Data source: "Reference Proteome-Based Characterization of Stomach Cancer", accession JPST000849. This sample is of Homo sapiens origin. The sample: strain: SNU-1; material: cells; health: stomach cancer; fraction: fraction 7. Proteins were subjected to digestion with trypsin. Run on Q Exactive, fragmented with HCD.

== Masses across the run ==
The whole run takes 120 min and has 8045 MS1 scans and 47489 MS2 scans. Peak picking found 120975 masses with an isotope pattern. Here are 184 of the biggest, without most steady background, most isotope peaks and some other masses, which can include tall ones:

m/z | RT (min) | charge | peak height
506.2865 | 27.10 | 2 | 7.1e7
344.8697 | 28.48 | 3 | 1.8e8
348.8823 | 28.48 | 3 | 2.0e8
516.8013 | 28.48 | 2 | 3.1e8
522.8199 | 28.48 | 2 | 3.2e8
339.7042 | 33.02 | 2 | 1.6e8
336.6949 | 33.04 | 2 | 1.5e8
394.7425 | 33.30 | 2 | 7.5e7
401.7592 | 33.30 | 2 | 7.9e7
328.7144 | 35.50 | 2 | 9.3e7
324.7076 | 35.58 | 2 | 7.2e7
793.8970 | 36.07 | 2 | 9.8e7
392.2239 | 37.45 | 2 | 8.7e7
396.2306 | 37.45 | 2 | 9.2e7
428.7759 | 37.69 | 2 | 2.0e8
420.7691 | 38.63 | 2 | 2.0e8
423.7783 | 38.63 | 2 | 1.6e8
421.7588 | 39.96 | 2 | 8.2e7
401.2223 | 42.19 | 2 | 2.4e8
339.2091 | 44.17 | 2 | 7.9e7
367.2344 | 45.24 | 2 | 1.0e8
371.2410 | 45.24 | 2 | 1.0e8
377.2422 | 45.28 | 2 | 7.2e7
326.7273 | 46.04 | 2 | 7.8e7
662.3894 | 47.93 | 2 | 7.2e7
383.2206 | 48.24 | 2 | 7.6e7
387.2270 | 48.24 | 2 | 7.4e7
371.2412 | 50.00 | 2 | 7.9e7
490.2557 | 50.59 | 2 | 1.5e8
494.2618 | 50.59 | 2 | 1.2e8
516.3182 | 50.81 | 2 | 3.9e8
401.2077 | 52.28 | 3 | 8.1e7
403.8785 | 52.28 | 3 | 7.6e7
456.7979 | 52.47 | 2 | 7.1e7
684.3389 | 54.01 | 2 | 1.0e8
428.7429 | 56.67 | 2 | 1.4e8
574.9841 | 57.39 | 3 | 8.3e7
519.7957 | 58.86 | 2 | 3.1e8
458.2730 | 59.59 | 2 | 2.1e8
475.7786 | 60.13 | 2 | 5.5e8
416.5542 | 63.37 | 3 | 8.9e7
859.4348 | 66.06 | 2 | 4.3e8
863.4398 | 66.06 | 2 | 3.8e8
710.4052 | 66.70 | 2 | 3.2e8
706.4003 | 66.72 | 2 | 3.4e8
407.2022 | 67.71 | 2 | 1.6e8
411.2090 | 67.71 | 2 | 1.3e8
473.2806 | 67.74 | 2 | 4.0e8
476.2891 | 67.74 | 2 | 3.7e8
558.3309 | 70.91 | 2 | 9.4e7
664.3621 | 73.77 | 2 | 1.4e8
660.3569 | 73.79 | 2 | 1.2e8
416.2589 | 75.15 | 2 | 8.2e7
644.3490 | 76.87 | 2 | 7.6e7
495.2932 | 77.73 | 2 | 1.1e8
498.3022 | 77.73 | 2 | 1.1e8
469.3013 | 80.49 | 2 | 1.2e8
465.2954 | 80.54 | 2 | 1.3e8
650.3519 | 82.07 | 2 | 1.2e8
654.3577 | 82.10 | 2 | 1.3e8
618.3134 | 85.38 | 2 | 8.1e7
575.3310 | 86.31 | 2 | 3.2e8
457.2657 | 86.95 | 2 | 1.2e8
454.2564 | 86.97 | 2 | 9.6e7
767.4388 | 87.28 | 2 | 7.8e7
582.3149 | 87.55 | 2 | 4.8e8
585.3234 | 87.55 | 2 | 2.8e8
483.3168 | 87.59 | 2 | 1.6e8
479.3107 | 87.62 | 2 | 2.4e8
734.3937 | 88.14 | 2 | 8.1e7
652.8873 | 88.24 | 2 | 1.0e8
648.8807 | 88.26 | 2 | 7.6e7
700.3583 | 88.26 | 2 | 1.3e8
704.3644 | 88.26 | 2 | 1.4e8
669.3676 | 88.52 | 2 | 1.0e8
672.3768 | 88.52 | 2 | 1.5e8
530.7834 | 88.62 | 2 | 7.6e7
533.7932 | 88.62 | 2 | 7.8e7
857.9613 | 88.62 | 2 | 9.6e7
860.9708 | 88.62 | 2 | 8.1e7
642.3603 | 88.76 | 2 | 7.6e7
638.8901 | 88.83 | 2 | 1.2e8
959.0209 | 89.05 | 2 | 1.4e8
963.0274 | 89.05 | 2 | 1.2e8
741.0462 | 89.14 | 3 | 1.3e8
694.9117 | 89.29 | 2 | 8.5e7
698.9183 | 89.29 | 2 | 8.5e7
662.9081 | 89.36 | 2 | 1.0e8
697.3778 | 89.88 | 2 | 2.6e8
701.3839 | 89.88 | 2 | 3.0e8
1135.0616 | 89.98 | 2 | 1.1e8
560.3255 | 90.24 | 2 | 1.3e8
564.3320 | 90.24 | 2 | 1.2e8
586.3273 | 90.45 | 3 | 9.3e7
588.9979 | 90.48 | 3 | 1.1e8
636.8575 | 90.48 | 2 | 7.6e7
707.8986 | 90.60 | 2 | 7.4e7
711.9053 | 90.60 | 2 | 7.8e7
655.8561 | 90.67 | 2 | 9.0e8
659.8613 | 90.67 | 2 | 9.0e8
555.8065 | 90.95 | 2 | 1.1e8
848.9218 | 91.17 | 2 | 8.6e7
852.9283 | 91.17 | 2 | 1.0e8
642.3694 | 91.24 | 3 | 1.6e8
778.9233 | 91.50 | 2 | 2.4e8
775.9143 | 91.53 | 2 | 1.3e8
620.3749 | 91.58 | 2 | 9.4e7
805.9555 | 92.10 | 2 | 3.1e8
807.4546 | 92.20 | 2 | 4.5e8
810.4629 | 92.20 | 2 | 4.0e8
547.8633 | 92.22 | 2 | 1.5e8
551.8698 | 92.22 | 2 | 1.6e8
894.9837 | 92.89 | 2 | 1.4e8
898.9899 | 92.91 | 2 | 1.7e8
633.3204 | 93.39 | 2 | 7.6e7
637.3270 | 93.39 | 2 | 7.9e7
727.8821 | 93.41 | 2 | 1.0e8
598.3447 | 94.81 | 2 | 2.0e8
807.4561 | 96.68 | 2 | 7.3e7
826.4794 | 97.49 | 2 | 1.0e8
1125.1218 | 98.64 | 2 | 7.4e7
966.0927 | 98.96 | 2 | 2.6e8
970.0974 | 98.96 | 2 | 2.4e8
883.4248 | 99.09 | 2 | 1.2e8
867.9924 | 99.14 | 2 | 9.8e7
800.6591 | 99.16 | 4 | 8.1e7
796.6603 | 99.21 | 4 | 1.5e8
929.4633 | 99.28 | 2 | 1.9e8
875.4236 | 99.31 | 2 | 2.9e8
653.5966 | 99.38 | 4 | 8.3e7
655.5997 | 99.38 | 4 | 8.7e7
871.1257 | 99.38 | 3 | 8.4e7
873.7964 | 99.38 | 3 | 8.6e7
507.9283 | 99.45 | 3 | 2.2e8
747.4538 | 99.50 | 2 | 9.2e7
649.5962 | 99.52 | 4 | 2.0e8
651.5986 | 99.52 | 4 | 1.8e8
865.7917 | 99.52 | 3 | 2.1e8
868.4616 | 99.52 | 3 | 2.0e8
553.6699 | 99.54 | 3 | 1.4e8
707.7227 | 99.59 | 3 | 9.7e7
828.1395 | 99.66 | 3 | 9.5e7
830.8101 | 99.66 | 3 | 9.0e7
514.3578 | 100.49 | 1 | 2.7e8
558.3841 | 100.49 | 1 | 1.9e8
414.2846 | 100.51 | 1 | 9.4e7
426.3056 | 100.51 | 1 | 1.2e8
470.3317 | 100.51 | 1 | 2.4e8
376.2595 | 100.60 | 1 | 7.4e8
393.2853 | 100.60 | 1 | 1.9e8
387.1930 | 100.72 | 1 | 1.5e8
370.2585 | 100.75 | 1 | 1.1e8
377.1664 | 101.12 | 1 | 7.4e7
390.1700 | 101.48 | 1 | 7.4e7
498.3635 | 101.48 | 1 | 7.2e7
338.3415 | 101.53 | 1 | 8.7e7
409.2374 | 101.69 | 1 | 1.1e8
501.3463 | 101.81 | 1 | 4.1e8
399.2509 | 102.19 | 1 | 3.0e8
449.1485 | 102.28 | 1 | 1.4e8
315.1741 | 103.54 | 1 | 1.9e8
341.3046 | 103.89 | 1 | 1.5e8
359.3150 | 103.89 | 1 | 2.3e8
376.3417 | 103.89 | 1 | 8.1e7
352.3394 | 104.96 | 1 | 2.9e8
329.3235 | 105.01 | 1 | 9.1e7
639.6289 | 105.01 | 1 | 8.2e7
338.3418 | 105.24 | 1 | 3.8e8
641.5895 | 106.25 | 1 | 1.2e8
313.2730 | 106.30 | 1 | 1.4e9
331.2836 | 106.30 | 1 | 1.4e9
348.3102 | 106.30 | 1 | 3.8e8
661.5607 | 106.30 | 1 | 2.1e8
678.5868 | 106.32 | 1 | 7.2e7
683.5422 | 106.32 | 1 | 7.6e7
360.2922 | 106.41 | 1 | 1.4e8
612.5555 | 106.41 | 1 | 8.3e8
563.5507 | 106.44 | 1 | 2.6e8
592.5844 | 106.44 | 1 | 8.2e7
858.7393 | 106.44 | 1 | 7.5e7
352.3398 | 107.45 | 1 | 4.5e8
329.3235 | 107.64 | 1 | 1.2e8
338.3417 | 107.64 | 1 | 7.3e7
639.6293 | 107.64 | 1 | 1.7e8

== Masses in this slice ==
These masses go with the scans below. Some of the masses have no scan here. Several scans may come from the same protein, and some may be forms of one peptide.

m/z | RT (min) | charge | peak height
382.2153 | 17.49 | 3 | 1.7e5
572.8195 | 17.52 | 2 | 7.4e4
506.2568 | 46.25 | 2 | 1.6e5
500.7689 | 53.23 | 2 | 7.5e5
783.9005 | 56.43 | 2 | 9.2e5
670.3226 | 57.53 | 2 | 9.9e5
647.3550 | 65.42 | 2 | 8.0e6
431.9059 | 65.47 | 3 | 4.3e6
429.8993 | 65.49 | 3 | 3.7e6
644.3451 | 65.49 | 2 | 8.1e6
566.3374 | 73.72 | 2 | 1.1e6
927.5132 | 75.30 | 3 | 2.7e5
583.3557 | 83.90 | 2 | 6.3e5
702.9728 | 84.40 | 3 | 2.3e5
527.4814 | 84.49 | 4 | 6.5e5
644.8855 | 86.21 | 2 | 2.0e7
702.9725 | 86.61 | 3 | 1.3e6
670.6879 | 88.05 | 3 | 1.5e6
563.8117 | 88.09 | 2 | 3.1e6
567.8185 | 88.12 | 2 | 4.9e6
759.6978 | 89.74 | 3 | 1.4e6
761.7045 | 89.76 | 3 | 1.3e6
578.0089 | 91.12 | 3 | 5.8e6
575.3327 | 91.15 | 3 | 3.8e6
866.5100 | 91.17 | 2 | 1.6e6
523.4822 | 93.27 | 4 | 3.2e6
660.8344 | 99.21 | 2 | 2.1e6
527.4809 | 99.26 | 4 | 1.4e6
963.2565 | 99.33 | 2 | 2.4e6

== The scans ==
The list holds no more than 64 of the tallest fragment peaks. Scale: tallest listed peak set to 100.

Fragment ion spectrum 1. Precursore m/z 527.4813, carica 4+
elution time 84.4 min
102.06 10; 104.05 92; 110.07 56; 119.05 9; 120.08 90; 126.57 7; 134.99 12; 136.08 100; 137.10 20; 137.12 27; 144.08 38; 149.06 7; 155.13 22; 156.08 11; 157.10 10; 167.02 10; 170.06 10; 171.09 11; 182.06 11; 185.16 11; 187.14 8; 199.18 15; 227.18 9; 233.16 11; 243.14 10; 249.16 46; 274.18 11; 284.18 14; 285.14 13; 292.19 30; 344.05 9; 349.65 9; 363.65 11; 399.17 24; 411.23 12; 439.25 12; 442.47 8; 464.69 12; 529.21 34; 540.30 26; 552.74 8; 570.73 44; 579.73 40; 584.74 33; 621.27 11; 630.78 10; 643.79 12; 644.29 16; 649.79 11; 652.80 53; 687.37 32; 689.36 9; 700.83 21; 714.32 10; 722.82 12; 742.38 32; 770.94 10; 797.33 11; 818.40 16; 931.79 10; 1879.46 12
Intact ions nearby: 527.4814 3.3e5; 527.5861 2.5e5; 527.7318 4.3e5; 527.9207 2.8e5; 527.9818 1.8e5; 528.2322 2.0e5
Sequence: PSQM[Oxidation]EHAMETMMFTFHK[Label:13C(6)15N(2)]
Certainty: very strong, 98%
Marked peaks:
| m/z | ion |
|---|---|
| 155.13 | y1 |
| 292.19 | y2 |
| 439.25 | y3 |
| 540.30 | y4 |
| 687.37 | y5 |
| 818.40 | y6 |
| 363.65 | b6++ |
| 797.33 | b7 |
| 399.17 | b7++ |
| 464.69 | b8++ |
| 529.21 | b9++ |
| 579.73 | b10++ |
| 137.12 | y1-H2O |
| 274.18 | y2-H2O |
| 570.73 | b10-H2O++ |
| 157.10 | a2 |
| 285.14 | FH internal |
| 102.06 | E immonium |
| 104.05 | M immonium |
| 110.07 | H immonium |
| 120.08 | F immonium |

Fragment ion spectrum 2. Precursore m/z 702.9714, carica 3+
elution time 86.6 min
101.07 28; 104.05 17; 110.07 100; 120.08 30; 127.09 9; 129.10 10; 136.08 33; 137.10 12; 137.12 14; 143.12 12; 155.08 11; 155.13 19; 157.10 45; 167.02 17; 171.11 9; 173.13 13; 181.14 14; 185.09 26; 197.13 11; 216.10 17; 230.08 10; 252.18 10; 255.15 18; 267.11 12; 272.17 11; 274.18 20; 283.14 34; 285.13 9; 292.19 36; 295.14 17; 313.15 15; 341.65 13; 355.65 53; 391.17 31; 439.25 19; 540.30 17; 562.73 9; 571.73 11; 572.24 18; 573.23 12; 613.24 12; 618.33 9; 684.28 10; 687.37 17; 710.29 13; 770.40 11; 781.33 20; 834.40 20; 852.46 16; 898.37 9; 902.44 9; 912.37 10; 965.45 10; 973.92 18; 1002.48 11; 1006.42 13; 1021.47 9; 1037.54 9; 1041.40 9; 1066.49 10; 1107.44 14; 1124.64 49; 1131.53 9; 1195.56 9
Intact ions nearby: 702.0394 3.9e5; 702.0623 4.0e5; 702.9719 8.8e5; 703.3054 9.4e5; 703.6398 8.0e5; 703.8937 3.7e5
Same neutral mass as scan 1, at another charge, but 2 min later. A modification may sit on another residue here, which would move the fragments between the two sites. The peaks in common include scan 1's y1, y2, y3, y4 and y5.
Sequence: PSQMEHAMETMM[Oxidation]FTFHK[Label:13C(6)15N(2)]
Certainty: moderate, 80%
Other possibilities: PSQMEHAMETM[Oxidation]MFTFHK[Label:13C(6)15N(2)] - very weak, 15%
Marked peaks for the leading candidate:
| m/z | ion |
|---|---|
| 155.13 | y1 |
| 292.19 | y2 |
| 439.25 | y3 |
| 540.30 | y4 |
| 687.37 | y5 |
| 834.40 | y6 |
| 965.45 | y7 |
| 1066.49 | y8 |
| 185.09 | b2 |
| 313.15 | b3 |
| 573.23 | b5 |
| 710.29 | b6 |
| 355.65 | b6++ |
| 781.33 | b7 |
| 391.17 | b7++ |
| 912.37 | b8 |
| 1041.40 | b9 |
| 571.73 | b10++ |
| 137.12 | y1-H2O |
| 274.18 | y2-H2O |
| 770.40 | y6-CH4SO |
| 295.14 | b3-H2O |
| 562.73 | b10-H2O++ |
| 157.10 | a2 |
| 216.10 | SQ internal |
| 267.11 | EH internal |
| 285.13 | FH internal |
| 101.07 | Q immonium |
| 104.05 | M immonium |
| 110.07 | H immonium |
| 120.08 | F immonium |

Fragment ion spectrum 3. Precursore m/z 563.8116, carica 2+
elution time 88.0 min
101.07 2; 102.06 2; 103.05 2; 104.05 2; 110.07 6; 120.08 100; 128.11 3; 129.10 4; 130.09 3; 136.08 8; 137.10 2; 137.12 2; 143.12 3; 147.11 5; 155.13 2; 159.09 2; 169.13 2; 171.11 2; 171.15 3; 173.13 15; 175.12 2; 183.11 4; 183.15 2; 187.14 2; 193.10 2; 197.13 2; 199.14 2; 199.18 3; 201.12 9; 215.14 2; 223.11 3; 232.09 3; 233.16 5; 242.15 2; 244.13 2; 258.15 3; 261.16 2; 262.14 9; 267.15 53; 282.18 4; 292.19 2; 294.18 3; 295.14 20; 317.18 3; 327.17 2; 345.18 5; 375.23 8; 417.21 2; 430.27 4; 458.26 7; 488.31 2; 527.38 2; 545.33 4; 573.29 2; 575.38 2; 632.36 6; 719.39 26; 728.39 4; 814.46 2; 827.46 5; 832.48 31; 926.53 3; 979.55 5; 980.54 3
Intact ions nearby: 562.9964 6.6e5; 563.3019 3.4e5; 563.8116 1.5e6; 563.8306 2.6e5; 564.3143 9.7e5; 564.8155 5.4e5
Sequence: FFLSSGLIDK
Certainty: very strong, 99%
Marked peaks:
| m/z | ion |
|---|---|
| 147.11 | y1 |
| 262.14 | y2 |
| 375.23 | y3 |
| 488.31 | y4 |
| 545.33 | y5 |
| 632.36 | y6 |
| 719.39 | y7 |
| 832.48 | y8 |
| 979.55 | y9 |
| 295.14 | b2 |
| 129.10 | y1-H2O |
| 130.09 | y1-NH3 |
| 244.13 | y2-H2O |
| 814.46 | y8-H2O |
| 267.15 | a2 |
| 143.12 | GL-CO internal |
| 171.11 | GL internal |
| 173.13 | LS-CO internal |
| 183.11 | LS-H2O internal |
| 201.12 | LS internal |
| 232.09 | SSG internal |
| 233.16 | FL-CO internal |
| 258.15 | SGL internal |
| 261.16 | FL internal |
| 345.18 | LSSG internal |
| 120.08 | F immonium |

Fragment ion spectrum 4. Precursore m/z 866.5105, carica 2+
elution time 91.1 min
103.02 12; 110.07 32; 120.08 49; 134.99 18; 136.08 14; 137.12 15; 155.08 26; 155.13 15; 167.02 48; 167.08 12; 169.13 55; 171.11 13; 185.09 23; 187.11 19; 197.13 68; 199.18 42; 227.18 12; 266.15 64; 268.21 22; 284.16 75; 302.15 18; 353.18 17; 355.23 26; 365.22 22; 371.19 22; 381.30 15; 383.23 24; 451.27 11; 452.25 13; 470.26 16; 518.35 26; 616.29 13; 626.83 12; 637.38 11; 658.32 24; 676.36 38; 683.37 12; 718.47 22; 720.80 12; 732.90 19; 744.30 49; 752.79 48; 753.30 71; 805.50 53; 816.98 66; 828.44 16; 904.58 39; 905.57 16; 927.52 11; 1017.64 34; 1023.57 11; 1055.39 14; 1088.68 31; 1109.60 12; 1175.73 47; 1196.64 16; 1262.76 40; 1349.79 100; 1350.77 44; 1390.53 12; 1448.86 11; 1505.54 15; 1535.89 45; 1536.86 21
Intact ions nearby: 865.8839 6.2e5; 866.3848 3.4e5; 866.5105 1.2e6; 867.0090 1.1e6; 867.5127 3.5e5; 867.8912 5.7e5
Sequence: VPSVSSSALVSSLHLLK[Label:13C(6)15N(2)]
Certainty: very strong, 99%
Marked peaks:
| m/z | ion |
|---|---|
| 155.13 | y1 |
| 268.21 | y2 |
| 381.30 | y3 |
| 518.35 | y4 |
| 718.47 | y6 |
| 805.50 | y7 |
| 904.58 | y8 |
| 1088.68 | y10 |
| 1175.73 | y11 |
| 1262.76 | y12 |
| 1349.79 | y13 |
| 1448.86 | y14 |
| 1535.89 | y15 |
| 816.98 | y16++ |
| 197.13 | b2 |
| 284.16 | b3 |
| 383.23 | b4 |
| 470.26 | b5 |
| 828.44 | b9 |
| 927.52 | b10 |
| 676.36 | b14++ |
| 732.90 | b15++ |
| 137.12 | y1-H2O |
| 266.15 | b3-H2O |
| 365.22 | b4-H2O |
| 452.25 | b5-H2O |
| 1196.64 | b13-H2O |
| 169.13 | a2 |
| 355.23 | a4 |
| 167.08 | PS-H2O internal |
| 185.09 | PS internal |
| 187.11 | SV internal |
| 199.18 | LL-CO internal |
| 227.18 | LL internal |
| 371.19 | PSVS internal |
| 110.07 | H immonium |

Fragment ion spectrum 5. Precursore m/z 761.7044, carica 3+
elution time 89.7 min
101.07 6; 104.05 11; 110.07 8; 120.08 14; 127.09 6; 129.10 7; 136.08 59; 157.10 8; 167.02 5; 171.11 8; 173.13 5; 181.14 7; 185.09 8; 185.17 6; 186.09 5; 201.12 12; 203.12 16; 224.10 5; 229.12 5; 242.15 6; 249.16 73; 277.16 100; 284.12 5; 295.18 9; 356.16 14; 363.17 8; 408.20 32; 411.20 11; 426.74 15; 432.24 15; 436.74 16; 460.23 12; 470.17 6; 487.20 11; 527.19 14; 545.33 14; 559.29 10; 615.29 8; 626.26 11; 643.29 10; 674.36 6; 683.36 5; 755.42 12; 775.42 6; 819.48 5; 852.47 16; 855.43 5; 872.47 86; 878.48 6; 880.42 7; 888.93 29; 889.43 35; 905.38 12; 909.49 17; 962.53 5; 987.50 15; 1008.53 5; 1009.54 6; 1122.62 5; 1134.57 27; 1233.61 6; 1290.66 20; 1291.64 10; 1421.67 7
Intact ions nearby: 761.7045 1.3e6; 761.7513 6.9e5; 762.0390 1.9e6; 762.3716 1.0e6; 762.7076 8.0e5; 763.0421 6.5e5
Sequence: YIMVPSGNMGVFDPTEIHNR[Label:13C(6)]
Certainty: very strong, 99%
Marked peaks:
| m/z | ion |
|---|---|
| 181.14 | y1 |
| 295.18 | y2 |
| 432.24 | y3 |
| 545.33 | y4 |
| 674.36 | y5 |
| 775.42 | y6 |
| 872.47 | y7 |
| 436.74 | y7++ |
| 987.50 | y8 |
| 1134.57 | y9 |
| 1290.66 | y11 |
| 1421.67 | y12 |
| 888.93 | y16++ |
| 277.16 | b2 |
| 408.20 | b3 |
| 855.43 | y7-NH3 |
| 880.42 | y16-NH3++ |
| 249.16 | a2 |
| 129.10 | GV-CO internal |
| 157.10 | GV internal |
| 185.09 | PS internal |
| 356.16 | PSGN internal |
| 487.20 | PSGNM internal |
| 104.05 | M immonium |
| 110.07 | H immonium |
| 120.08 | F immonium |
| 136.08 | Y immonium |
| 889.43 | y16++ iso1 |

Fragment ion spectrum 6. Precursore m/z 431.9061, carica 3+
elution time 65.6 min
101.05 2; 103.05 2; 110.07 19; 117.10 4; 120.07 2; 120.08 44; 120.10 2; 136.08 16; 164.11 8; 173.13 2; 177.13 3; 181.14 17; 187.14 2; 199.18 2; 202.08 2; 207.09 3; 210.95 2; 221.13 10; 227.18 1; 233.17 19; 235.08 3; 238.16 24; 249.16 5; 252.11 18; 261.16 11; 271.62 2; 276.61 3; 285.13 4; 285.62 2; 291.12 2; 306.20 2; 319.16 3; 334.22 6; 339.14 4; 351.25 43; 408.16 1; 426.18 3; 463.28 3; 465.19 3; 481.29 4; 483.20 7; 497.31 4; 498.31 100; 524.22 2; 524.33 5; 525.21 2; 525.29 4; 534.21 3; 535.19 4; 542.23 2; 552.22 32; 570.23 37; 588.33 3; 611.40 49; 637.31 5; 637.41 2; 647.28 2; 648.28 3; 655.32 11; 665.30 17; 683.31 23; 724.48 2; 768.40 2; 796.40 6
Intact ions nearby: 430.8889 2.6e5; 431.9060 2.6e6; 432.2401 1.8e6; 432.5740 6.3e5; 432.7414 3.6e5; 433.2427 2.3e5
Sequence: HNSSGSILFLGR[Label:13C(6)]
Certainty: very strong, 99%
Marked peaks:
| m/z | ion |
|---|---|
| 181.14 | y1 |
| 238.16 | y2 |
| 351.25 | y3 |
| 498.31 | y4 |
| 611.40 | y5 |
| 306.20 | y5++ |
| 724.48 | y6 |
| 252.11 | b2 |
| 339.14 | b3 |
| 426.18 | b4 |
| 483.20 | b5 |
| 570.23 | b6 |
| 285.62 | b6++ |
| 683.31 | b7 |
| 796.40 | b8 |
| 164.11 | y1-NH3 |
| 221.13 | y2-NH3 |
| 334.22 | y3-NH3 |
| 481.29 | y4-NH3 |
| 235.08 | b2-NH3 |
| 408.16 | b4-H2O |
| 465.19 | b5-H2O |
| 552.22 | b6-H2O |
| 276.61 | b6-H2O++ |
| 665.30 | b7-H2O |
| 542.23 | a6 |
| 655.32 | a7 |
| 768.40 | a8 |
| 199.18 | IL-CO internal |
| 202.08 | NS internal |
| 227.18 | IL internal |
| 233.17 | LF-CO internal |
| 261.16 | LF internal |
| 110.07 | H immonium |
| 120.08 | F immonium |

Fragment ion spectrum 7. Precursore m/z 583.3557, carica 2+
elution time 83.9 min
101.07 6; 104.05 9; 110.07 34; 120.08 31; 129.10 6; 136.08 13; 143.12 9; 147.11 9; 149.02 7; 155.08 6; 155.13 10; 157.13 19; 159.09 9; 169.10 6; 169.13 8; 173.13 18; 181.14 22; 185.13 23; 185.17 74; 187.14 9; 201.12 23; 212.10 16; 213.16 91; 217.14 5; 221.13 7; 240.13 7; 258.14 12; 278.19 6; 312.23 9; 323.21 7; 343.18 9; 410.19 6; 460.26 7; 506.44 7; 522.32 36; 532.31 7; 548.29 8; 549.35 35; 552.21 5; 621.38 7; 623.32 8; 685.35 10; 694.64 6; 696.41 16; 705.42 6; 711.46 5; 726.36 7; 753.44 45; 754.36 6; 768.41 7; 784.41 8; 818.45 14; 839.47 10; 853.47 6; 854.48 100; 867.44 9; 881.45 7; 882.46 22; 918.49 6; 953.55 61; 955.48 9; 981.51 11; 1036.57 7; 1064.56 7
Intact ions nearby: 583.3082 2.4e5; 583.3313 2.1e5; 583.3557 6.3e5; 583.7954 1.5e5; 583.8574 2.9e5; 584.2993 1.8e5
Sequence: VLVTGFPASLR[Label:13C(6)]
Certainty: very strong, 99%
Marked peaks:
| m/z | ion |
|---|---|
| 181.14 | y1 |
| 549.35 | y5 |
| 696.41 | y6 |
| 753.44 | y7 |
| 854.48 | y8 |
| 953.55 | y9 |
| 213.16 | b2 |
| 312.23 | b3 |
| 532.31 | y5-NH3 |
| 185.17 | a2 |
| 169.10 | PA internal |
| 173.13 | VT-CO internal |
| 201.12 | VT internal |
| 240.13 | VTG-H2O internal |
| 258.14 | VTG internal |
| 120.08 | F immonium |

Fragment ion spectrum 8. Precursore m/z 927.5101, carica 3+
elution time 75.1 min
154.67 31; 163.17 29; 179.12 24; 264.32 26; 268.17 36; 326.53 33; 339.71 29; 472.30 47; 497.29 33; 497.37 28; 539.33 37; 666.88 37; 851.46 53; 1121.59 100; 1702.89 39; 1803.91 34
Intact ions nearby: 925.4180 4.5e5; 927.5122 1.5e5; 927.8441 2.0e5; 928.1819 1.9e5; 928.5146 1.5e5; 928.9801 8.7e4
Sequence: LASPVAPGALTTPGGSAPAQVVHTQPPPR[Label:13C(6)]
Certainty: weak, 60%
Marked peaks:
| m/z | ion |
|---|---|
| 472.30 | y4 |
| 666.88 | y12++ |
| 851.46 | y17++ |
| 1121.59 | y23++ |
| 539.33 | b6 |
| 268.17 | PVA internal |

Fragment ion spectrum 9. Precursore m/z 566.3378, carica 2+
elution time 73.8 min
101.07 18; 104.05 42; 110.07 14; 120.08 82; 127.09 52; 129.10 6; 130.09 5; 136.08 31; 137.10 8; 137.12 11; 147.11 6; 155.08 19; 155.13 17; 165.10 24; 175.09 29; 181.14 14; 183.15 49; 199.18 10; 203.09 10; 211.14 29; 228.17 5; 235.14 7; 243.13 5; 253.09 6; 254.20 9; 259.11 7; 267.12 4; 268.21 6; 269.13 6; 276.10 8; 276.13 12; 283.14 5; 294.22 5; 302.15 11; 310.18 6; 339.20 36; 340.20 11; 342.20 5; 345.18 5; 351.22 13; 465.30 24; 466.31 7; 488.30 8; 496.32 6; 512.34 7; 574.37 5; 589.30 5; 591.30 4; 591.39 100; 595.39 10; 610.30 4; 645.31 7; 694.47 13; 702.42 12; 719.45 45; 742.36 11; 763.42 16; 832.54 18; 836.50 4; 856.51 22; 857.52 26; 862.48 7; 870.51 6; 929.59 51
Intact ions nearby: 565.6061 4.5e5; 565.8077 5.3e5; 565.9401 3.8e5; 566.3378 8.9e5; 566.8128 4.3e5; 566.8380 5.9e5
Sequence: AMPLQPSILR[Label:13C(6)]
Certainty: very strong, 99%
Marked peaks:
| m/z | ion |
|---|---|
| 181.14 | y1 |
| 294.22 | y2 |
| 591.39 | y5 |
| 719.45 | y6 |
| 832.54 | y7 |
| 929.59 | y8 |
| 465.30 | y8++ |
| 203.09 | b2 |
| 574.37 | y5-NH3 |
| 702.42 | y6-NH3 |
| 351.22 | y6-H2O++ |
| 175.09 | a2 |
| 339.20 | PLQ internal |
| 101.07 | Q immonium |
| 104.05 | M immonium |

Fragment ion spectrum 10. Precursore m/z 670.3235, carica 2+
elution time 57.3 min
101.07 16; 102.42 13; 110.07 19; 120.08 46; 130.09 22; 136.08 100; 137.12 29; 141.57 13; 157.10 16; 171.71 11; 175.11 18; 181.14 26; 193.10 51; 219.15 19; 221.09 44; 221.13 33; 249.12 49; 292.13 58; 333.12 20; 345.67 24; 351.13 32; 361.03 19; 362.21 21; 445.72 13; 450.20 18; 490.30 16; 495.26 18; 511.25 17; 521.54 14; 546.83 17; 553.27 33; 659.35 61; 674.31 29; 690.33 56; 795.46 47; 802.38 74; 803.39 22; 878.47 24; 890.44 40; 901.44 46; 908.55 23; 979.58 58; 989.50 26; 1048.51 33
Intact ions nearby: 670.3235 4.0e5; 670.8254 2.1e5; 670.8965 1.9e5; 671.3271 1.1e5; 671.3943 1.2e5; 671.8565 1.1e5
Sequence: GYAFVQYSNER[Label:13C(6)]
Certainty: very strong, 99%
Marked peaks:
| m/z | ion |
|---|---|
| 181.14 | y1 |
| 511.25 | y4 |
| 674.31 | y5 |
| 802.38 | y6 |
| 901.44 | y7 |
| 1048.51 | y8 |
| 221.09 | b2 |
| 292.13 | b3 |
| 193.10 | a2 |
| 101.07 | Q immonium |
| 120.08 | F immonium |
| 136.08 | Y immonium |

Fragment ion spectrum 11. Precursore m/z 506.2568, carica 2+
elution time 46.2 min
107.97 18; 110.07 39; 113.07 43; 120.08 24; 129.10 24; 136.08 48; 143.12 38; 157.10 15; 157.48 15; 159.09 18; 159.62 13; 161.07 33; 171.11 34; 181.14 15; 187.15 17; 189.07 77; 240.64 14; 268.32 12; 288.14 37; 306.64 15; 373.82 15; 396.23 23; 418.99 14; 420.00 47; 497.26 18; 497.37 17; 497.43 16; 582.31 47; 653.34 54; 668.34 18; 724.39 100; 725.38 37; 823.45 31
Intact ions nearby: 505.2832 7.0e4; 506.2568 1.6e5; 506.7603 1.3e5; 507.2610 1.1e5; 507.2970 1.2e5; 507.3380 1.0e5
Sequence: GMVAAWSQR[Label:13C(6)]
Certainty: strong, 90%
Marked peaks:
| m/z | ion |
|---|---|
| 181.14 | y1 |
| 396.23 | y3 |
| 582.31 | y4 |
| 653.34 | y5 |
| 724.39 | y6 |
| 823.45 | y7 |
| 189.07 | b2 |
| 288.14 | b3 |
| 161.07 | a2 |
| 497.26 | parent-H2O++ |
| 143.12 | VA-CO internal |
| 171.11 | VA internal |
| 159.09 | W immonium |

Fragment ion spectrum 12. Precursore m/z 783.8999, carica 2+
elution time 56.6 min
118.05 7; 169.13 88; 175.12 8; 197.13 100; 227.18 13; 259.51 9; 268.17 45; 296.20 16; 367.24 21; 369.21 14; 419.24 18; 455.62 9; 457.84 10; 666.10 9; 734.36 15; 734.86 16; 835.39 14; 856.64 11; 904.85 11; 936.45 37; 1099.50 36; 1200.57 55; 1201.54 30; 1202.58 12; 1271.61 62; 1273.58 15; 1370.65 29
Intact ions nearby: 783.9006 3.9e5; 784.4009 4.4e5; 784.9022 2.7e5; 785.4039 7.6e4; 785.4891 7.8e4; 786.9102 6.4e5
Sequence: VPVATYTNSSQPFR
Certainty: very strong, 99%
Marked peaks:
| m/z | ion |
|---|---|
| 175.12 | y1 |
| 419.24 | y3 |
| 835.39 | y7 |
| 936.45 | y8 |
| 1099.50 | y9 |
| 1200.57 | y10 |
| 1271.61 | y11 |
| 1370.65 | y12 |
| 734.36 | y13++ |
| 197.13 | b2 |
| 296.20 | b3 |
| 367.24 | b4 |
| 169.13 | a2 |
| 268.17 | PVA internal |
| 369.21 | PVAT internal |
| 734.86 | y13++ iso1 |

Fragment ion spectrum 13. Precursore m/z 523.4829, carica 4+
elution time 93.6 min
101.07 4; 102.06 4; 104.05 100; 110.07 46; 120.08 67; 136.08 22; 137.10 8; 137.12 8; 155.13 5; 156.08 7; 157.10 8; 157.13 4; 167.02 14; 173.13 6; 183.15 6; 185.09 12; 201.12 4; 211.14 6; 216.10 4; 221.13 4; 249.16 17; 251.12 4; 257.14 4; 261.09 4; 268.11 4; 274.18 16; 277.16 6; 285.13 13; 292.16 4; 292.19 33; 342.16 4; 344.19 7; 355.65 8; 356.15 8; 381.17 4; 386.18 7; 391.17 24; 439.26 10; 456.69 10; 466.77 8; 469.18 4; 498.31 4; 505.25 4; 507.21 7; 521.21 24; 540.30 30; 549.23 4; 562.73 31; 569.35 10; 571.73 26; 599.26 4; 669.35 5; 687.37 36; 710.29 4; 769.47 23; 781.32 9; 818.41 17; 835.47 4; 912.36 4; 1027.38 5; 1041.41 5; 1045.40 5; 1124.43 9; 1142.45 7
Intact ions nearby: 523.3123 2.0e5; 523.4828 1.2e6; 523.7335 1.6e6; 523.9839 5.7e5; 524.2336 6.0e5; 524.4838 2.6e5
Compared with scan 1, the neutral mass is about 15.99 Da lighter. Shared peaks include scan 1's y1, y2, y3, y4, y5 and y6. Shifted by that mass, divided by the ion's charge: that scan's b6++ to 355.65, b7 to 781.32, b7++ to 391.17, b8++ to 456.69, b9++ to 521.21.
Sequence: PSQMEHAMETMMFTFHK[Label:13C(6)15N(2)]
Certainty: very strong, 99%
Marked peaks:
| m/z | ion |
|---|---|
| 155.13 | y1 |
| 292.19 | y2 |
| 439.26 | y3 |
| 540.30 | y4 |
| 687.37 | y5 |
| 344.19 | y5++ |
| 818.41 | y6 |
| 185.09 | b2 |
| 710.29 | b6 |
| 355.65 | b6++ |
| 781.32 | b7 |
| 391.17 | b7++ |
| 912.36 | b8 |
| 456.69 | b8++ |
| 1041.41 | b9 |
| 521.21 | b9++ |
| 1142.45 | b10 |
| 571.73 | b10++ |
| 137.12 | y1-H2O |
| 274.18 | y2-H2O |
| 562.73 | b10-H2O++ |
| 157.10 | a2 |
| 216.10 | SQ internal |
| 257.14 | FH-CO internal |
| 261.09 | ME internal |
| 285.13 | FH internal |
| 386.18 | TFH internal |
| 469.18 | MEHA internal |
| 101.07 | Q immonium |
| 102.06 | E immonium |
| 104.05 | M immonium |
| 110.07 | H immonium |
| 120.08 | F immonium |

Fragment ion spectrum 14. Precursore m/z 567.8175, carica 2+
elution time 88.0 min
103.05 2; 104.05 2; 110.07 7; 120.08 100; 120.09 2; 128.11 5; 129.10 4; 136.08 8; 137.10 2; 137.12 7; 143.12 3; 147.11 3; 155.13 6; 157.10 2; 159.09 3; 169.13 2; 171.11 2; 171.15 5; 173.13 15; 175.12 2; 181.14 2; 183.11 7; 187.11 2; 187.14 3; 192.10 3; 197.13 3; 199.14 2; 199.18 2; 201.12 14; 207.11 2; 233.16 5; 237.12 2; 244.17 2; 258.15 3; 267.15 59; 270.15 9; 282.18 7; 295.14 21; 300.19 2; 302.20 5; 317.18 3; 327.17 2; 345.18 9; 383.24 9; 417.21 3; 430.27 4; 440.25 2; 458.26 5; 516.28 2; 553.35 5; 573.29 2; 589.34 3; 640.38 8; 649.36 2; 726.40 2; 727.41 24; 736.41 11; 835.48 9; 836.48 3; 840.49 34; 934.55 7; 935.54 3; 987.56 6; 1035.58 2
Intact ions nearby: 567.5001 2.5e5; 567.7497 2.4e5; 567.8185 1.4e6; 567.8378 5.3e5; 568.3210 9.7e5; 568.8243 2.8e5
Compared with scan 3, this peptide measures about 8.01 Da heavier. Recurring here: that scan's b2. Moved by the same mass: that scan's y1 to 155.13, y2 to 270.15, y3 to 383.24, y5 to 553.35, y6 to 640.38.
Sequence: FFLSSGLIDK[Label:13C(6)15N(2)]
Certainty: very strong, 99%
Marked peaks:
| m/z | ion |
|---|---|
| 155.13 | y1 |
| 270.15 | y2 |
| 383.24 | y3 |
| 553.35 | y5 |
| 640.38 | y6 |
| 727.41 | y7 |
| 840.49 | y8 |
| 987.56 | y9 |
| 295.14 | b2 |
| 137.12 | y1-H2O |
| 267.15 | a2 |
| 143.12 | GL-CO internal |
| 171.11 | GL internal |
| 173.13 | LS-CO internal |
| 183.11 | LS-H2O internal |
| 201.12 | LS internal |
| 258.15 | SGL internal |
| 345.18 | LSSG internal |
| 120.08 | F immonium |

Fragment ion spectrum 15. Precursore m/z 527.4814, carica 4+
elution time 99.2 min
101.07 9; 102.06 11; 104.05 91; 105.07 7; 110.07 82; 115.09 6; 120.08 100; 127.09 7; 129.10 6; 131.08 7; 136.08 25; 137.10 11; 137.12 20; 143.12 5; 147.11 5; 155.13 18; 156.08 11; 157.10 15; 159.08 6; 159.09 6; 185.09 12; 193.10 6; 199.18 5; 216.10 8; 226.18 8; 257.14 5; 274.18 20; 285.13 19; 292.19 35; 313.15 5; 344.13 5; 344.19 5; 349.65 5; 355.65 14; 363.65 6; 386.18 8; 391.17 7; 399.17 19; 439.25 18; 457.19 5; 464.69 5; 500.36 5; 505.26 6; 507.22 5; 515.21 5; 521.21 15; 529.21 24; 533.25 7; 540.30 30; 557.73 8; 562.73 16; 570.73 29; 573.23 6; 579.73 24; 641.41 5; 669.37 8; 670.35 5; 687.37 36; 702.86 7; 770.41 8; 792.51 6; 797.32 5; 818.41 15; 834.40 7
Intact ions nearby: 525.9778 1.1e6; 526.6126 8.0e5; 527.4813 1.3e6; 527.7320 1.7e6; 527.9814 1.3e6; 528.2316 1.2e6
Same precursor as scan 1, but 15 min later. A modification may sit on another residue here, which would move the fragments between the two sites. Recurring here: that scan's b9++, b10++, y1, y2, y3, y4, y5 and y6.
Sequence: PSQMEHAM[Oxidation]ETMMFTFHK[Label:13C(6)15N(2)]
Certainty: moderate, 65%
Other possibilities: PSQM[Oxidation]EHAMETMMFTFHK[Label:13C(6)15N(2)] - very weak, 30%
Marked peaks for the leading candidate:
| m/z | ion |
|---|---|
| 155.13 | y1 |
| 292.19 | y2 |
| 439.25 | y3 |
| 540.30 | y4 |
| 687.37 | y5 |
| 344.19 | y5++ |
| 818.41 | y6 |
| 185.09 | b2 |
| 313.15 | b3 |
| 573.23 | b5 |
| 355.65 | b6++ |
| 391.17 | b7++ |
| 464.69 | b8++ |
| 529.21 | b9++ |
| 579.73 | b10++ |
| 137.12 | y1-H2O |
| 274.18 | y2-H2O |
| 669.37 | y5-H2O |
| 570.73 | b10-H2O++ |
| 157.10 | a2 |
| 216.10 | SQ internal |
| 257.14 | FH-CO internal |
| 285.13 | FH internal |
| 386.18 | TFH internal |
| 533.25 | FTFH internal |
| 101.07 | Q immonium |
| 102.06 | E immonium |
| 104.05 | M immonium |
| 110.07 | H immonium |
| 120.08 | F immonium |

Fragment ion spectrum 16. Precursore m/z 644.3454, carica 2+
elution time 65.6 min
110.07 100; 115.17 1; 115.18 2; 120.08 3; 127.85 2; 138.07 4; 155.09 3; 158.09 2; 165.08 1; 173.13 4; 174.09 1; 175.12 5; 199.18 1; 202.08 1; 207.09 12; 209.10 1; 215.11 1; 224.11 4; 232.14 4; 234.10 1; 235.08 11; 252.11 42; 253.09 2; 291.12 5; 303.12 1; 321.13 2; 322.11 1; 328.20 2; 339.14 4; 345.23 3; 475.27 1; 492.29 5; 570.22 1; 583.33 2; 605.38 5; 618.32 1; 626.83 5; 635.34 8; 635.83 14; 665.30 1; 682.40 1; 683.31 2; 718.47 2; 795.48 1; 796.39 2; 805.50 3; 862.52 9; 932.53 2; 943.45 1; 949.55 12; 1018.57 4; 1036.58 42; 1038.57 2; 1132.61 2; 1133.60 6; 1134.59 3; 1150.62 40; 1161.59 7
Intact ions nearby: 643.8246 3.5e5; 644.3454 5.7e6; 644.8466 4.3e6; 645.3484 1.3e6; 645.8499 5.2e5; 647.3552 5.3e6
Relative to scan 6, this peptide measures about 6.02 Da lighter. Shared peaks include that scan's b2, b3, b6, b7 and b8. Moved by the same mass: that scan's y1 to 175.12, y2 to 232.14, y3 to 345.23, y4 to 492.29, y5 to 605.38.
Sequence: HNSSGSILFLGR
Certainty: very strong, 99%
Marked peaks:
| m/z | ion |
|---|---|
| 175.12 | y1 |
| 232.14 | y2 |
| 345.23 | y3 |
| 492.29 | y4 |
| 605.38 | y5 |
| 718.47 | y6 |
| 805.50 | y7 |
| 862.52 | y8 |
| 949.55 | y9 |
| 1036.58 | y10 |
| 1150.62 | y11 |
| 252.11 | b2 |
| 339.14 | b3 |
| 570.22 | b6 |
| 683.31 | b7 |
| 796.39 | b8 |
| 158.09 | y1-NH3 |
| 215.11 | y2-NH3 |
| 328.20 | y3-NH3 |
| 475.27 | y4-NH3 |
| 932.53 | y9-NH3 |
| 1018.57 | y10-H2O |
| 1132.61 | y11-H2O |
| 1133.60 | y11-NH3 |
| 234.10 | b2-H2O |
| 235.08 | b2-NH3 |
| 321.13 | b3-H2O |
| 322.11 | b3-NH3 |
| 665.30 | b7-H2O |
| 224.11 | a2 |
| 635.34 | parent-H2O++ |
| 635.83 | parent-NH3++ |
| 174.09 | NS-CO internal |
| 202.08 | NS internal |
| 110.07 | H immonium |
| 120.08 | F immonium |

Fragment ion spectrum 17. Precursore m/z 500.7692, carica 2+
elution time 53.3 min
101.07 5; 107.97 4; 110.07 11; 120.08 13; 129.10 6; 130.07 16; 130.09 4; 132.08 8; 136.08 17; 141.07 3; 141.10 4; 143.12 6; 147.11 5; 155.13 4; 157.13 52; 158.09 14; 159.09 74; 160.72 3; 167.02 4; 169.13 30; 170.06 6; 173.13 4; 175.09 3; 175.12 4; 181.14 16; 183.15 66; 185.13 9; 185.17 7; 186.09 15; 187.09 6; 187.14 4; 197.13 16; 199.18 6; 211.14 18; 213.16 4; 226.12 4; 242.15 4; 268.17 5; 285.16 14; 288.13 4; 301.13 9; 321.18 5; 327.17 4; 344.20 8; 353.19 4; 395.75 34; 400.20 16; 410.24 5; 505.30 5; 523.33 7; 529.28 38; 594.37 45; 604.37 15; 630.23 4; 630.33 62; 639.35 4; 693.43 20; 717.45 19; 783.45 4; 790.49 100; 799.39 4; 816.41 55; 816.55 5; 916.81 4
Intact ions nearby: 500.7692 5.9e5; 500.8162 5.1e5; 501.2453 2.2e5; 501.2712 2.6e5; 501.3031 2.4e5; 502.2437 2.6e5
Sequence: ALWTGQYR[Label:13C(6)]
Certainty: very strong, 99%
Marked peaks:
| m/z | ion |
|---|---|
| 181.14 | y1 |
| 344.20 | y2 |
| 630.33 | y5 |
| 816.41 | y6 |
| 185.13 | b2 |
| 529.28 | b5 |
| 327.17 | y2-NH3 |
| 799.39 | y6-NH3 |
| 400.20 | y6-NH3++ |
| 157.13 | a2 |
| 101.07 | Q immonium |
| 136.08 | Y immonium |
| 159.09 | W immonium |

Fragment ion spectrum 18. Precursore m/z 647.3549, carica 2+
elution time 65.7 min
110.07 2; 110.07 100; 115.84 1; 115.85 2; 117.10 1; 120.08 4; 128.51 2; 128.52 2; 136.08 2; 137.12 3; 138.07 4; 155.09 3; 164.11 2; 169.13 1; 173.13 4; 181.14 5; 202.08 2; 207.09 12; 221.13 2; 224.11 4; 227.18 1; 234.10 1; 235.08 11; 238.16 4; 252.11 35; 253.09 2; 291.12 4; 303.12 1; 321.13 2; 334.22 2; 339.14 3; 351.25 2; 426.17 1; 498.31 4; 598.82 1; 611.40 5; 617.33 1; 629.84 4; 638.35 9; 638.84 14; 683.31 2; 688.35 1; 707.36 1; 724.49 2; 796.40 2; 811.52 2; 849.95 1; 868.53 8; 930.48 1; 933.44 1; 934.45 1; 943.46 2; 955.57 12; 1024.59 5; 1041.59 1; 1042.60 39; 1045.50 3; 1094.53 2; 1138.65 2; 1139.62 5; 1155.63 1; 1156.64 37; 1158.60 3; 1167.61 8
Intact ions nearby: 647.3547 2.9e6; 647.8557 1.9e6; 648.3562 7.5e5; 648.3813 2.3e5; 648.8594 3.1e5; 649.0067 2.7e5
Same neutral mass as scan 6, at another charge and at about the same time. The peaks in common include that scan's b7, b8, y1, y2, y3, y4, y5 and y6.
Sequence: HNSSGSILFLGR[Label:13C(6)]
Certainty: very strong, 99%
Marked peaks:
| m/z | ion |
|---|---|
| 181.14 | y1 |
| 238.16 | y2 |
| 351.25 | y3 |
| 498.31 | y4 |
| 611.40 | y5 |
| 724.49 | y6 |
| 811.52 | y7 |
| 868.53 | y8 |
| 955.57 | y9 |
| 1042.60 | y10 |
| 1156.64 | y11 |
| 252.11 | b2 |
| 339.14 | b3 |
| 426.17 | b4 |
| 683.31 | b7 |
| 796.40 | b8 |
| 943.46 | b9 |
| 164.11 | y1-NH3 |
| 221.13 | y2-NH3 |
| 334.22 | y3-NH3 |
| 1024.59 | y10-H2O |
| 1138.65 | y11-H2O |
| 1139.62 | y11-NH3 |
| 234.10 | b2-H2O |
| 235.08 | b2-NH3 |
| 321.13 | b3-H2O |
| 224.11 | a2 |
| 638.35 | parent-H2O++ |
| 638.84 | parent-NH3++ |
| 202.08 | NS internal |
| 227.18 | IL internal |
| 110.07 | H immonium |
| 120.08 | F immonium |

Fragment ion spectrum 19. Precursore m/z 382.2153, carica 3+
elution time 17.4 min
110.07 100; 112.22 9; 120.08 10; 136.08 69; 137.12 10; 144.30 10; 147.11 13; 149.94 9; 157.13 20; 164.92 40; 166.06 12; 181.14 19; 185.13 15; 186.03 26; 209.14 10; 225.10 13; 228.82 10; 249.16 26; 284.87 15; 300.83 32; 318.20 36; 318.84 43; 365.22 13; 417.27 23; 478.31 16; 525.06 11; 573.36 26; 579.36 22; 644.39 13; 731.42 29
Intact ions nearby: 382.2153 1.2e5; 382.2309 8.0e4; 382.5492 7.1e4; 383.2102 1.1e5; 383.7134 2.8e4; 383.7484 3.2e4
Sequence: YIHSAGVVHR[Label:13C(6)]
Certainty: very strong, 99%
Marked peaks:
| m/z | ion |
|---|---|
| 181.14 | y1 |
| 318.20 | y2 |
| 417.27 | y3 |
| 209.14 | y3++ |
| 573.36 | y5 |
| 644.39 | y6 |
| 731.42 | y7 |
| 249.16 | a2 |
| 225.10 | HS internal |
| 110.07 | H immonium |
| 136.08 | Y immonium |

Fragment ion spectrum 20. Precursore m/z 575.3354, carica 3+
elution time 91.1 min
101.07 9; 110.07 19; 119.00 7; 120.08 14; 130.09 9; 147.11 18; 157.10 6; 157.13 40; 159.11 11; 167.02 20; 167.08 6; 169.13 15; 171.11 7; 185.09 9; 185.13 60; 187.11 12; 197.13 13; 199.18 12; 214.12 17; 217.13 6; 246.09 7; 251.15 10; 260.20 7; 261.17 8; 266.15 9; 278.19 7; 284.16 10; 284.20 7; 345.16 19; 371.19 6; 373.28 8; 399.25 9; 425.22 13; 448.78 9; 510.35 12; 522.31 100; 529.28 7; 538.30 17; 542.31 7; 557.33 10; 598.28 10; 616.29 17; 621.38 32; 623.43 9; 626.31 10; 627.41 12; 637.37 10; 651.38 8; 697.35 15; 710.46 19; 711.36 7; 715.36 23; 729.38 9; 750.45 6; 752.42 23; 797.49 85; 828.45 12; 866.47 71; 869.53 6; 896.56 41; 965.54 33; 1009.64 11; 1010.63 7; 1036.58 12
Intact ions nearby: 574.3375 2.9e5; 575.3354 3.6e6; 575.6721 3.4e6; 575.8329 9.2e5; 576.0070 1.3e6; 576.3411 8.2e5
Relative to scan 4, the neutral mass is about 8.02 Da lighter. Shared peaks include that scan's b2, b3 and b9. Shifted by that mass: scan 4's y3 to 373.28, y6 to 710.46, y7 to 797.49, y8 to 896.56.
Sequence: VPSVSSSALVSSLHLLK
Certainty: very strong, 99%
Marked peaks:
| m/z | ion |
|---|---|
| 147.11 | y1 |
| 260.20 | y2 |
| 373.28 | y3 |
| 623.43 | y5 |
| 710.46 | y6 |
| 797.49 | y7 |
| 399.25 | y7++ |
| 896.56 | y8 |
| 448.78 | y8++ |
| 1009.64 | y9 |
| 542.31 | y16+++ |
| 197.13 | b2 |
| 284.16 | b3 |
| 715.36 | b8 |
| 828.45 | b9 |
| 130.09 | y1-NH3 |
| 266.15 | b3-H2O |
| 626.31 | b7-H2O |
| 697.35 | b8-H2O |
| 169.13 | a2 |
| 284.20 | ALV internal |
| 371.19 | PSVS internal |
| 425.22 | SSLH internal |
| 110.07 | H immonium |

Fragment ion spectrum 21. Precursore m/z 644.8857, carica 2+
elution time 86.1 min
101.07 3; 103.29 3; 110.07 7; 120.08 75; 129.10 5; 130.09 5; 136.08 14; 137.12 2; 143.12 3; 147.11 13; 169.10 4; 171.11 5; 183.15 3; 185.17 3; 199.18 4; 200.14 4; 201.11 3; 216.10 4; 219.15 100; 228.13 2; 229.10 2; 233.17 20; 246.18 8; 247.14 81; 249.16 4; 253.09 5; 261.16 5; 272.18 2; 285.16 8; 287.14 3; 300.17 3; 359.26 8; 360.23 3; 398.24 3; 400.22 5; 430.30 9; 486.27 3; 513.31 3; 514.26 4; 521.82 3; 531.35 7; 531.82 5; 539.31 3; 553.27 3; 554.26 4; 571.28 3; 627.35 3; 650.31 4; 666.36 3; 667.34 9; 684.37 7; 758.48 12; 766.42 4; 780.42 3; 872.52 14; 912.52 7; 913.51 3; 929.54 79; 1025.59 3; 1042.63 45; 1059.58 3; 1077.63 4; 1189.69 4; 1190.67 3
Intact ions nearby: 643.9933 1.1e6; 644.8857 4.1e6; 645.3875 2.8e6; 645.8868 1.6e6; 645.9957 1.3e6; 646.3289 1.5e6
Sequence: VFIGNLNTALVK
Certainty: strong, 90%
Other possibilities: VFIGNLNTAIVK - very weak, 10%
Marked peaks for the leading candidate:
| m/z | ion |
|---|---|
| 147.11 | y1 |
| 246.18 | y2 |
| 359.26 | y3 |
| 430.30 | y4 |
| 531.35 | y5 |
| 758.48 | y7 |
| 872.52 | y8 |
| 929.54 | y9 |
| 1042.63 | y10 |
| 521.82 | y10++ |
| 1189.69 | y11 |
| 247.14 | b2 |
| 360.23 | b3 |
| 129.10 | y1-H2O |
| 130.09 | y1-NH3 |
| 912.52 | y9-NH3 |
| 513.31 | y10-NH3++ |
| 514.26 | b5-NH3 |
| 627.35 | b6-NH3 |
| 219.15 | a2 |
| 143.12 | IG-CO internal |
| 171.11 | IG internal |
| 200.14 | NL-CO internal |
| 216.10 | NT internal |
| 228.13 | NL internal |
| 233.17 | FI-CO internal |
| 261.16 | FI internal |
| 285.16 | IGN internal |
| 287.14 | NTA internal |
| 400.22 | LNTA internal |
| 120.08 | F immonium |

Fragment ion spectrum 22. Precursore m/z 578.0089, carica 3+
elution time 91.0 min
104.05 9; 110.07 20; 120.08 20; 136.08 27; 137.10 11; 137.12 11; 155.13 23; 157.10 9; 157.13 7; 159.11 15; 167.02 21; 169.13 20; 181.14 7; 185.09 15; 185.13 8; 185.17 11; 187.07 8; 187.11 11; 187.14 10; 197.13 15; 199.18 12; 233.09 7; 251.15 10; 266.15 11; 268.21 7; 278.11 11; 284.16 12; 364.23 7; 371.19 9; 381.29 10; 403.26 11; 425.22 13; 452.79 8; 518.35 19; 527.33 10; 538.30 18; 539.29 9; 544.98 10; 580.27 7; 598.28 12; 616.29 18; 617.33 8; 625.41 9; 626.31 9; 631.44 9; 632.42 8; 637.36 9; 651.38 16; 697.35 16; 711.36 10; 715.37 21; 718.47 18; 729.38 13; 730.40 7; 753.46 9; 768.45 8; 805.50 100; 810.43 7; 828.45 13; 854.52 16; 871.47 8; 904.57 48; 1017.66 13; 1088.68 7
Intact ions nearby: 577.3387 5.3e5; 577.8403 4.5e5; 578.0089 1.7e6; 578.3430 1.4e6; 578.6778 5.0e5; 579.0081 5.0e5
Same neutral mass as scan 4, at another charge and at about the same time. Recurring here: scan 4's b9, y1, y2, y3, y4, y6, y7 and y8.
Sequence: VPSVSSSALVSSLHLLK[Label:13C(6)15N(2)]
Certainty: very strong, 99%
Marked peaks:
| m/z | ion |
|---|---|
| 155.13 | y1 |
| 268.21 | y2 |
| 381.29 | y3 |
| 518.35 | y4 |
| 631.44 | y5 |
| 718.47 | y6 |
| 805.50 | y7 |
| 403.26 | y7++ |
| 904.57 | y8 |
| 452.79 | y8++ |
| 1017.66 | y9 |
| 768.45 | y15++ |
| 544.98 | y16+++ |
| 197.13 | b2 |
| 284.16 | b3 |
| 715.37 | b8 |
| 828.45 | b9 |
| 137.12 | y1-H2O |
| 266.15 | b3-H2O |
| 626.31 | b7-H2O |
| 697.35 | b8-H2O |
| 810.43 | b9-H2O |
| 169.13 | a2 |
| 157.10 | PS-CO internal |
| 157.13 | AL-CO internal |
| 159.11 | SV-CO internal |
| 185.09 | PS internal |
| 185.13 | AL internal |
| 187.11 | SV internal |
| 251.15 | LH internal |
| 364.23 | LHL internal |
| 371.19 | PSVS internal |
| 425.22 | SSLH internal |
| 110.07 | H immonium |

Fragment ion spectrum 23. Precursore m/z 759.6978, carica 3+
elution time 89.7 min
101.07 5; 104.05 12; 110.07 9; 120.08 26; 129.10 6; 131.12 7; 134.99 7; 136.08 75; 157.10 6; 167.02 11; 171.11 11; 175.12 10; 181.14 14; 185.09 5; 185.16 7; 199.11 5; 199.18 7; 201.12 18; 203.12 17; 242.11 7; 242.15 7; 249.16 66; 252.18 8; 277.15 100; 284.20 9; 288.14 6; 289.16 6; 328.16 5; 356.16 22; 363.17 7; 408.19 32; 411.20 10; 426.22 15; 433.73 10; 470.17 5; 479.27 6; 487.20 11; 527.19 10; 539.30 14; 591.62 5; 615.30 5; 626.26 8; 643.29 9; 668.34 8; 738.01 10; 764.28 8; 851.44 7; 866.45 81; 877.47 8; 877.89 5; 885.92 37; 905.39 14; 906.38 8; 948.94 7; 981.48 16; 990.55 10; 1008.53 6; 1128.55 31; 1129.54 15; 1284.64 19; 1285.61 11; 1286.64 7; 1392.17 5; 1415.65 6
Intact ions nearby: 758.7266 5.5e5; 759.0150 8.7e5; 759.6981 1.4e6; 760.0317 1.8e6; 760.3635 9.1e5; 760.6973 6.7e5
Against scan 5, the neutral mass is about 6.02 Da lighter. The peaks in common include scan 5's b2 and b3. Shifted by that mass: scan 5's y1 to 175.12, y2 to 289.16, y3 to 426.22, y4 to 539.30, y5 to 668.34.
Sequence: YIMVPSGNMGVFDPTEIHNR
Certainty: very strong, 99%
Marked peaks:
| m/z | ion |
|---|---|
| 175.12 | y1 |
| 289.16 | y2 |
| 426.22 | y3 |
| 539.30 | y4 |
| 668.34 | y5 |
| 866.45 | y7 |
| 433.73 | y7++ |
| 981.48 | y8 |
| 1128.55 | y9 |
| 1284.64 | y11 |
| 1415.65 | y12 |
| 885.92 | y16++ |
| 277.15 | b2 |
| 408.19 | b3 |
| 249.16 | a2 |
| 129.10 | GV-CO internal |
| 157.10 | GV internal |
| 171.11 | PT-CO internal |
| 185.09 | PS internal |
| 199.11 | PT internal |
| 242.11 | PSG internal |
| 288.14 | MGV internal |
| 356.16 | PSGN internal |
| 487.20 | PSGNM internal |
| 104.05 | M immonium |
| 110.07 | H immonium |
| 120.08 | F immonium |
| 136.08 | Y immonium |

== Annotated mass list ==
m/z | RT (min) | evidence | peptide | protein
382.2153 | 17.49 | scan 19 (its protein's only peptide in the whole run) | YIHSAGVVHR[Label:13C(6)] | MAPK13 (rests on one peptide)
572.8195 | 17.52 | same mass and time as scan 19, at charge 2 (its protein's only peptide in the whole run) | YIHSAGVVHR[Label:13C(6)] | MAPK13 (rests on one peptide)
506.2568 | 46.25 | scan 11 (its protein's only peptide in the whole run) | GMVAAWSQR[Label:13C(6)] | NQO2 (rests on one peptide)
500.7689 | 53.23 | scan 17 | ALWTGQYR[Label:13C(6)] | USP8
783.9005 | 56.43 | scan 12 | VPVATYTNSSQPFR | POLD2
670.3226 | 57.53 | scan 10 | GYAFVQYSNER[Label:13C(6)] | RALY
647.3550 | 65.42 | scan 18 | HNSSGSILFLGR[Label:13C(6)] | SERPINB1
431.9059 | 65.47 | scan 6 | HNSSGSILFLGR[Label:13C(6)] | SERPINB1
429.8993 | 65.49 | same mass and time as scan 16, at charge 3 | HNSSGSILFLGR | SERPINB1
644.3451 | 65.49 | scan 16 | HNSSGSILFLGR | SERPINB1
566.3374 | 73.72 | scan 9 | AMPLQPSILR[Label:13C(6)] | POLD2
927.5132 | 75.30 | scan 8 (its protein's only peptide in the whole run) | LASPVAPGALTTPGGSAPAQVVHTQPPPR[Label:13C(6)] (uncertain) | EP400, if the peptide is right (rests on one peptide)
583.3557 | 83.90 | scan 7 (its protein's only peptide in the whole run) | VLVTGFPASLR[Label:13C(6)] | IFI35 (rests on one peptide)
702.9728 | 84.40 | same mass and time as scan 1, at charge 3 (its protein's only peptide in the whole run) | PSQM[Oxidation]EHAMETMMFTFHK[Label:13C(6)15N(2)] | S100A10 (rests on one peptide)
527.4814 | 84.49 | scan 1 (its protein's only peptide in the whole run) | PSQM[Oxidation]EHAMETMMFTFHK[Label:13C(6)15N(2)] | S100A10 (rests on one peptide)
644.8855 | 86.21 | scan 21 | VFIGNLNTALVK | RALY (or a close relative)
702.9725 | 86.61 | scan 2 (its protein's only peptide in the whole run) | PSQMEHAMETMM[Oxidation]FTFHK[Label:13C(6)15N(2)] (site uncertain) | S100A10 (rests on one peptide)
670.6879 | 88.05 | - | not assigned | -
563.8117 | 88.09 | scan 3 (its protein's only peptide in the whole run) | FFLSSGLIDK | TMEM43 (rests on one peptide)
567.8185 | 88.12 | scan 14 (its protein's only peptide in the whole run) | FFLSSGLIDK[Label:13C(6)15N(2)] | TMEM43 (rests on one peptide)
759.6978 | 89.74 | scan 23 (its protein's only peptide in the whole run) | YIMVPSGNMGVFDPTEIHNR | CNIH4 (rests on one peptide)
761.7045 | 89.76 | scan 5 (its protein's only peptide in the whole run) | YIMVPSGNMGVFDPTEIHNR[Label:13C(6)] | CNIH4 (rests on one peptide)
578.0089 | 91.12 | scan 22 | VPSVSSSALVSSLHLLK[Label:13C(6)15N(2)] | COPG1
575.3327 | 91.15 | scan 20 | VPSVSSSALVSSLHLLK | COPG1
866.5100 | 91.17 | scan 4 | VPSVSSSALVSSLHLLK[Label:13C(6)15N(2)] | COPG1
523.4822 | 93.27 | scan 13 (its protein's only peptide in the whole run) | PSQMEHAMETMMFTFHK[Label:13C(6)15N(2)] | S100A10 (rests on one peptide)
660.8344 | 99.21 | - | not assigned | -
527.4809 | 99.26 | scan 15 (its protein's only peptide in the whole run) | PSQMEHAM[Oxidation]ETMMFTFHK[Label:13C(6)15N(2)] (site uncertain) | S100A10 (rests on one peptide)
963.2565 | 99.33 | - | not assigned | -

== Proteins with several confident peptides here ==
- Scans 9 and 12: 2 peptides of DNA polymerase delta subunit 2 (POLD2, P49005). These scans cover residues 27-40 and 100-109 of its 469 residues.
- Scans 10 and 21: 2 peptides of RNA-binding protein Raly (RALY, Q9UKM9). These scans cover residues 23-34 and 56-66 of its 306 residues. 1 of the peptides could also come from a close relative.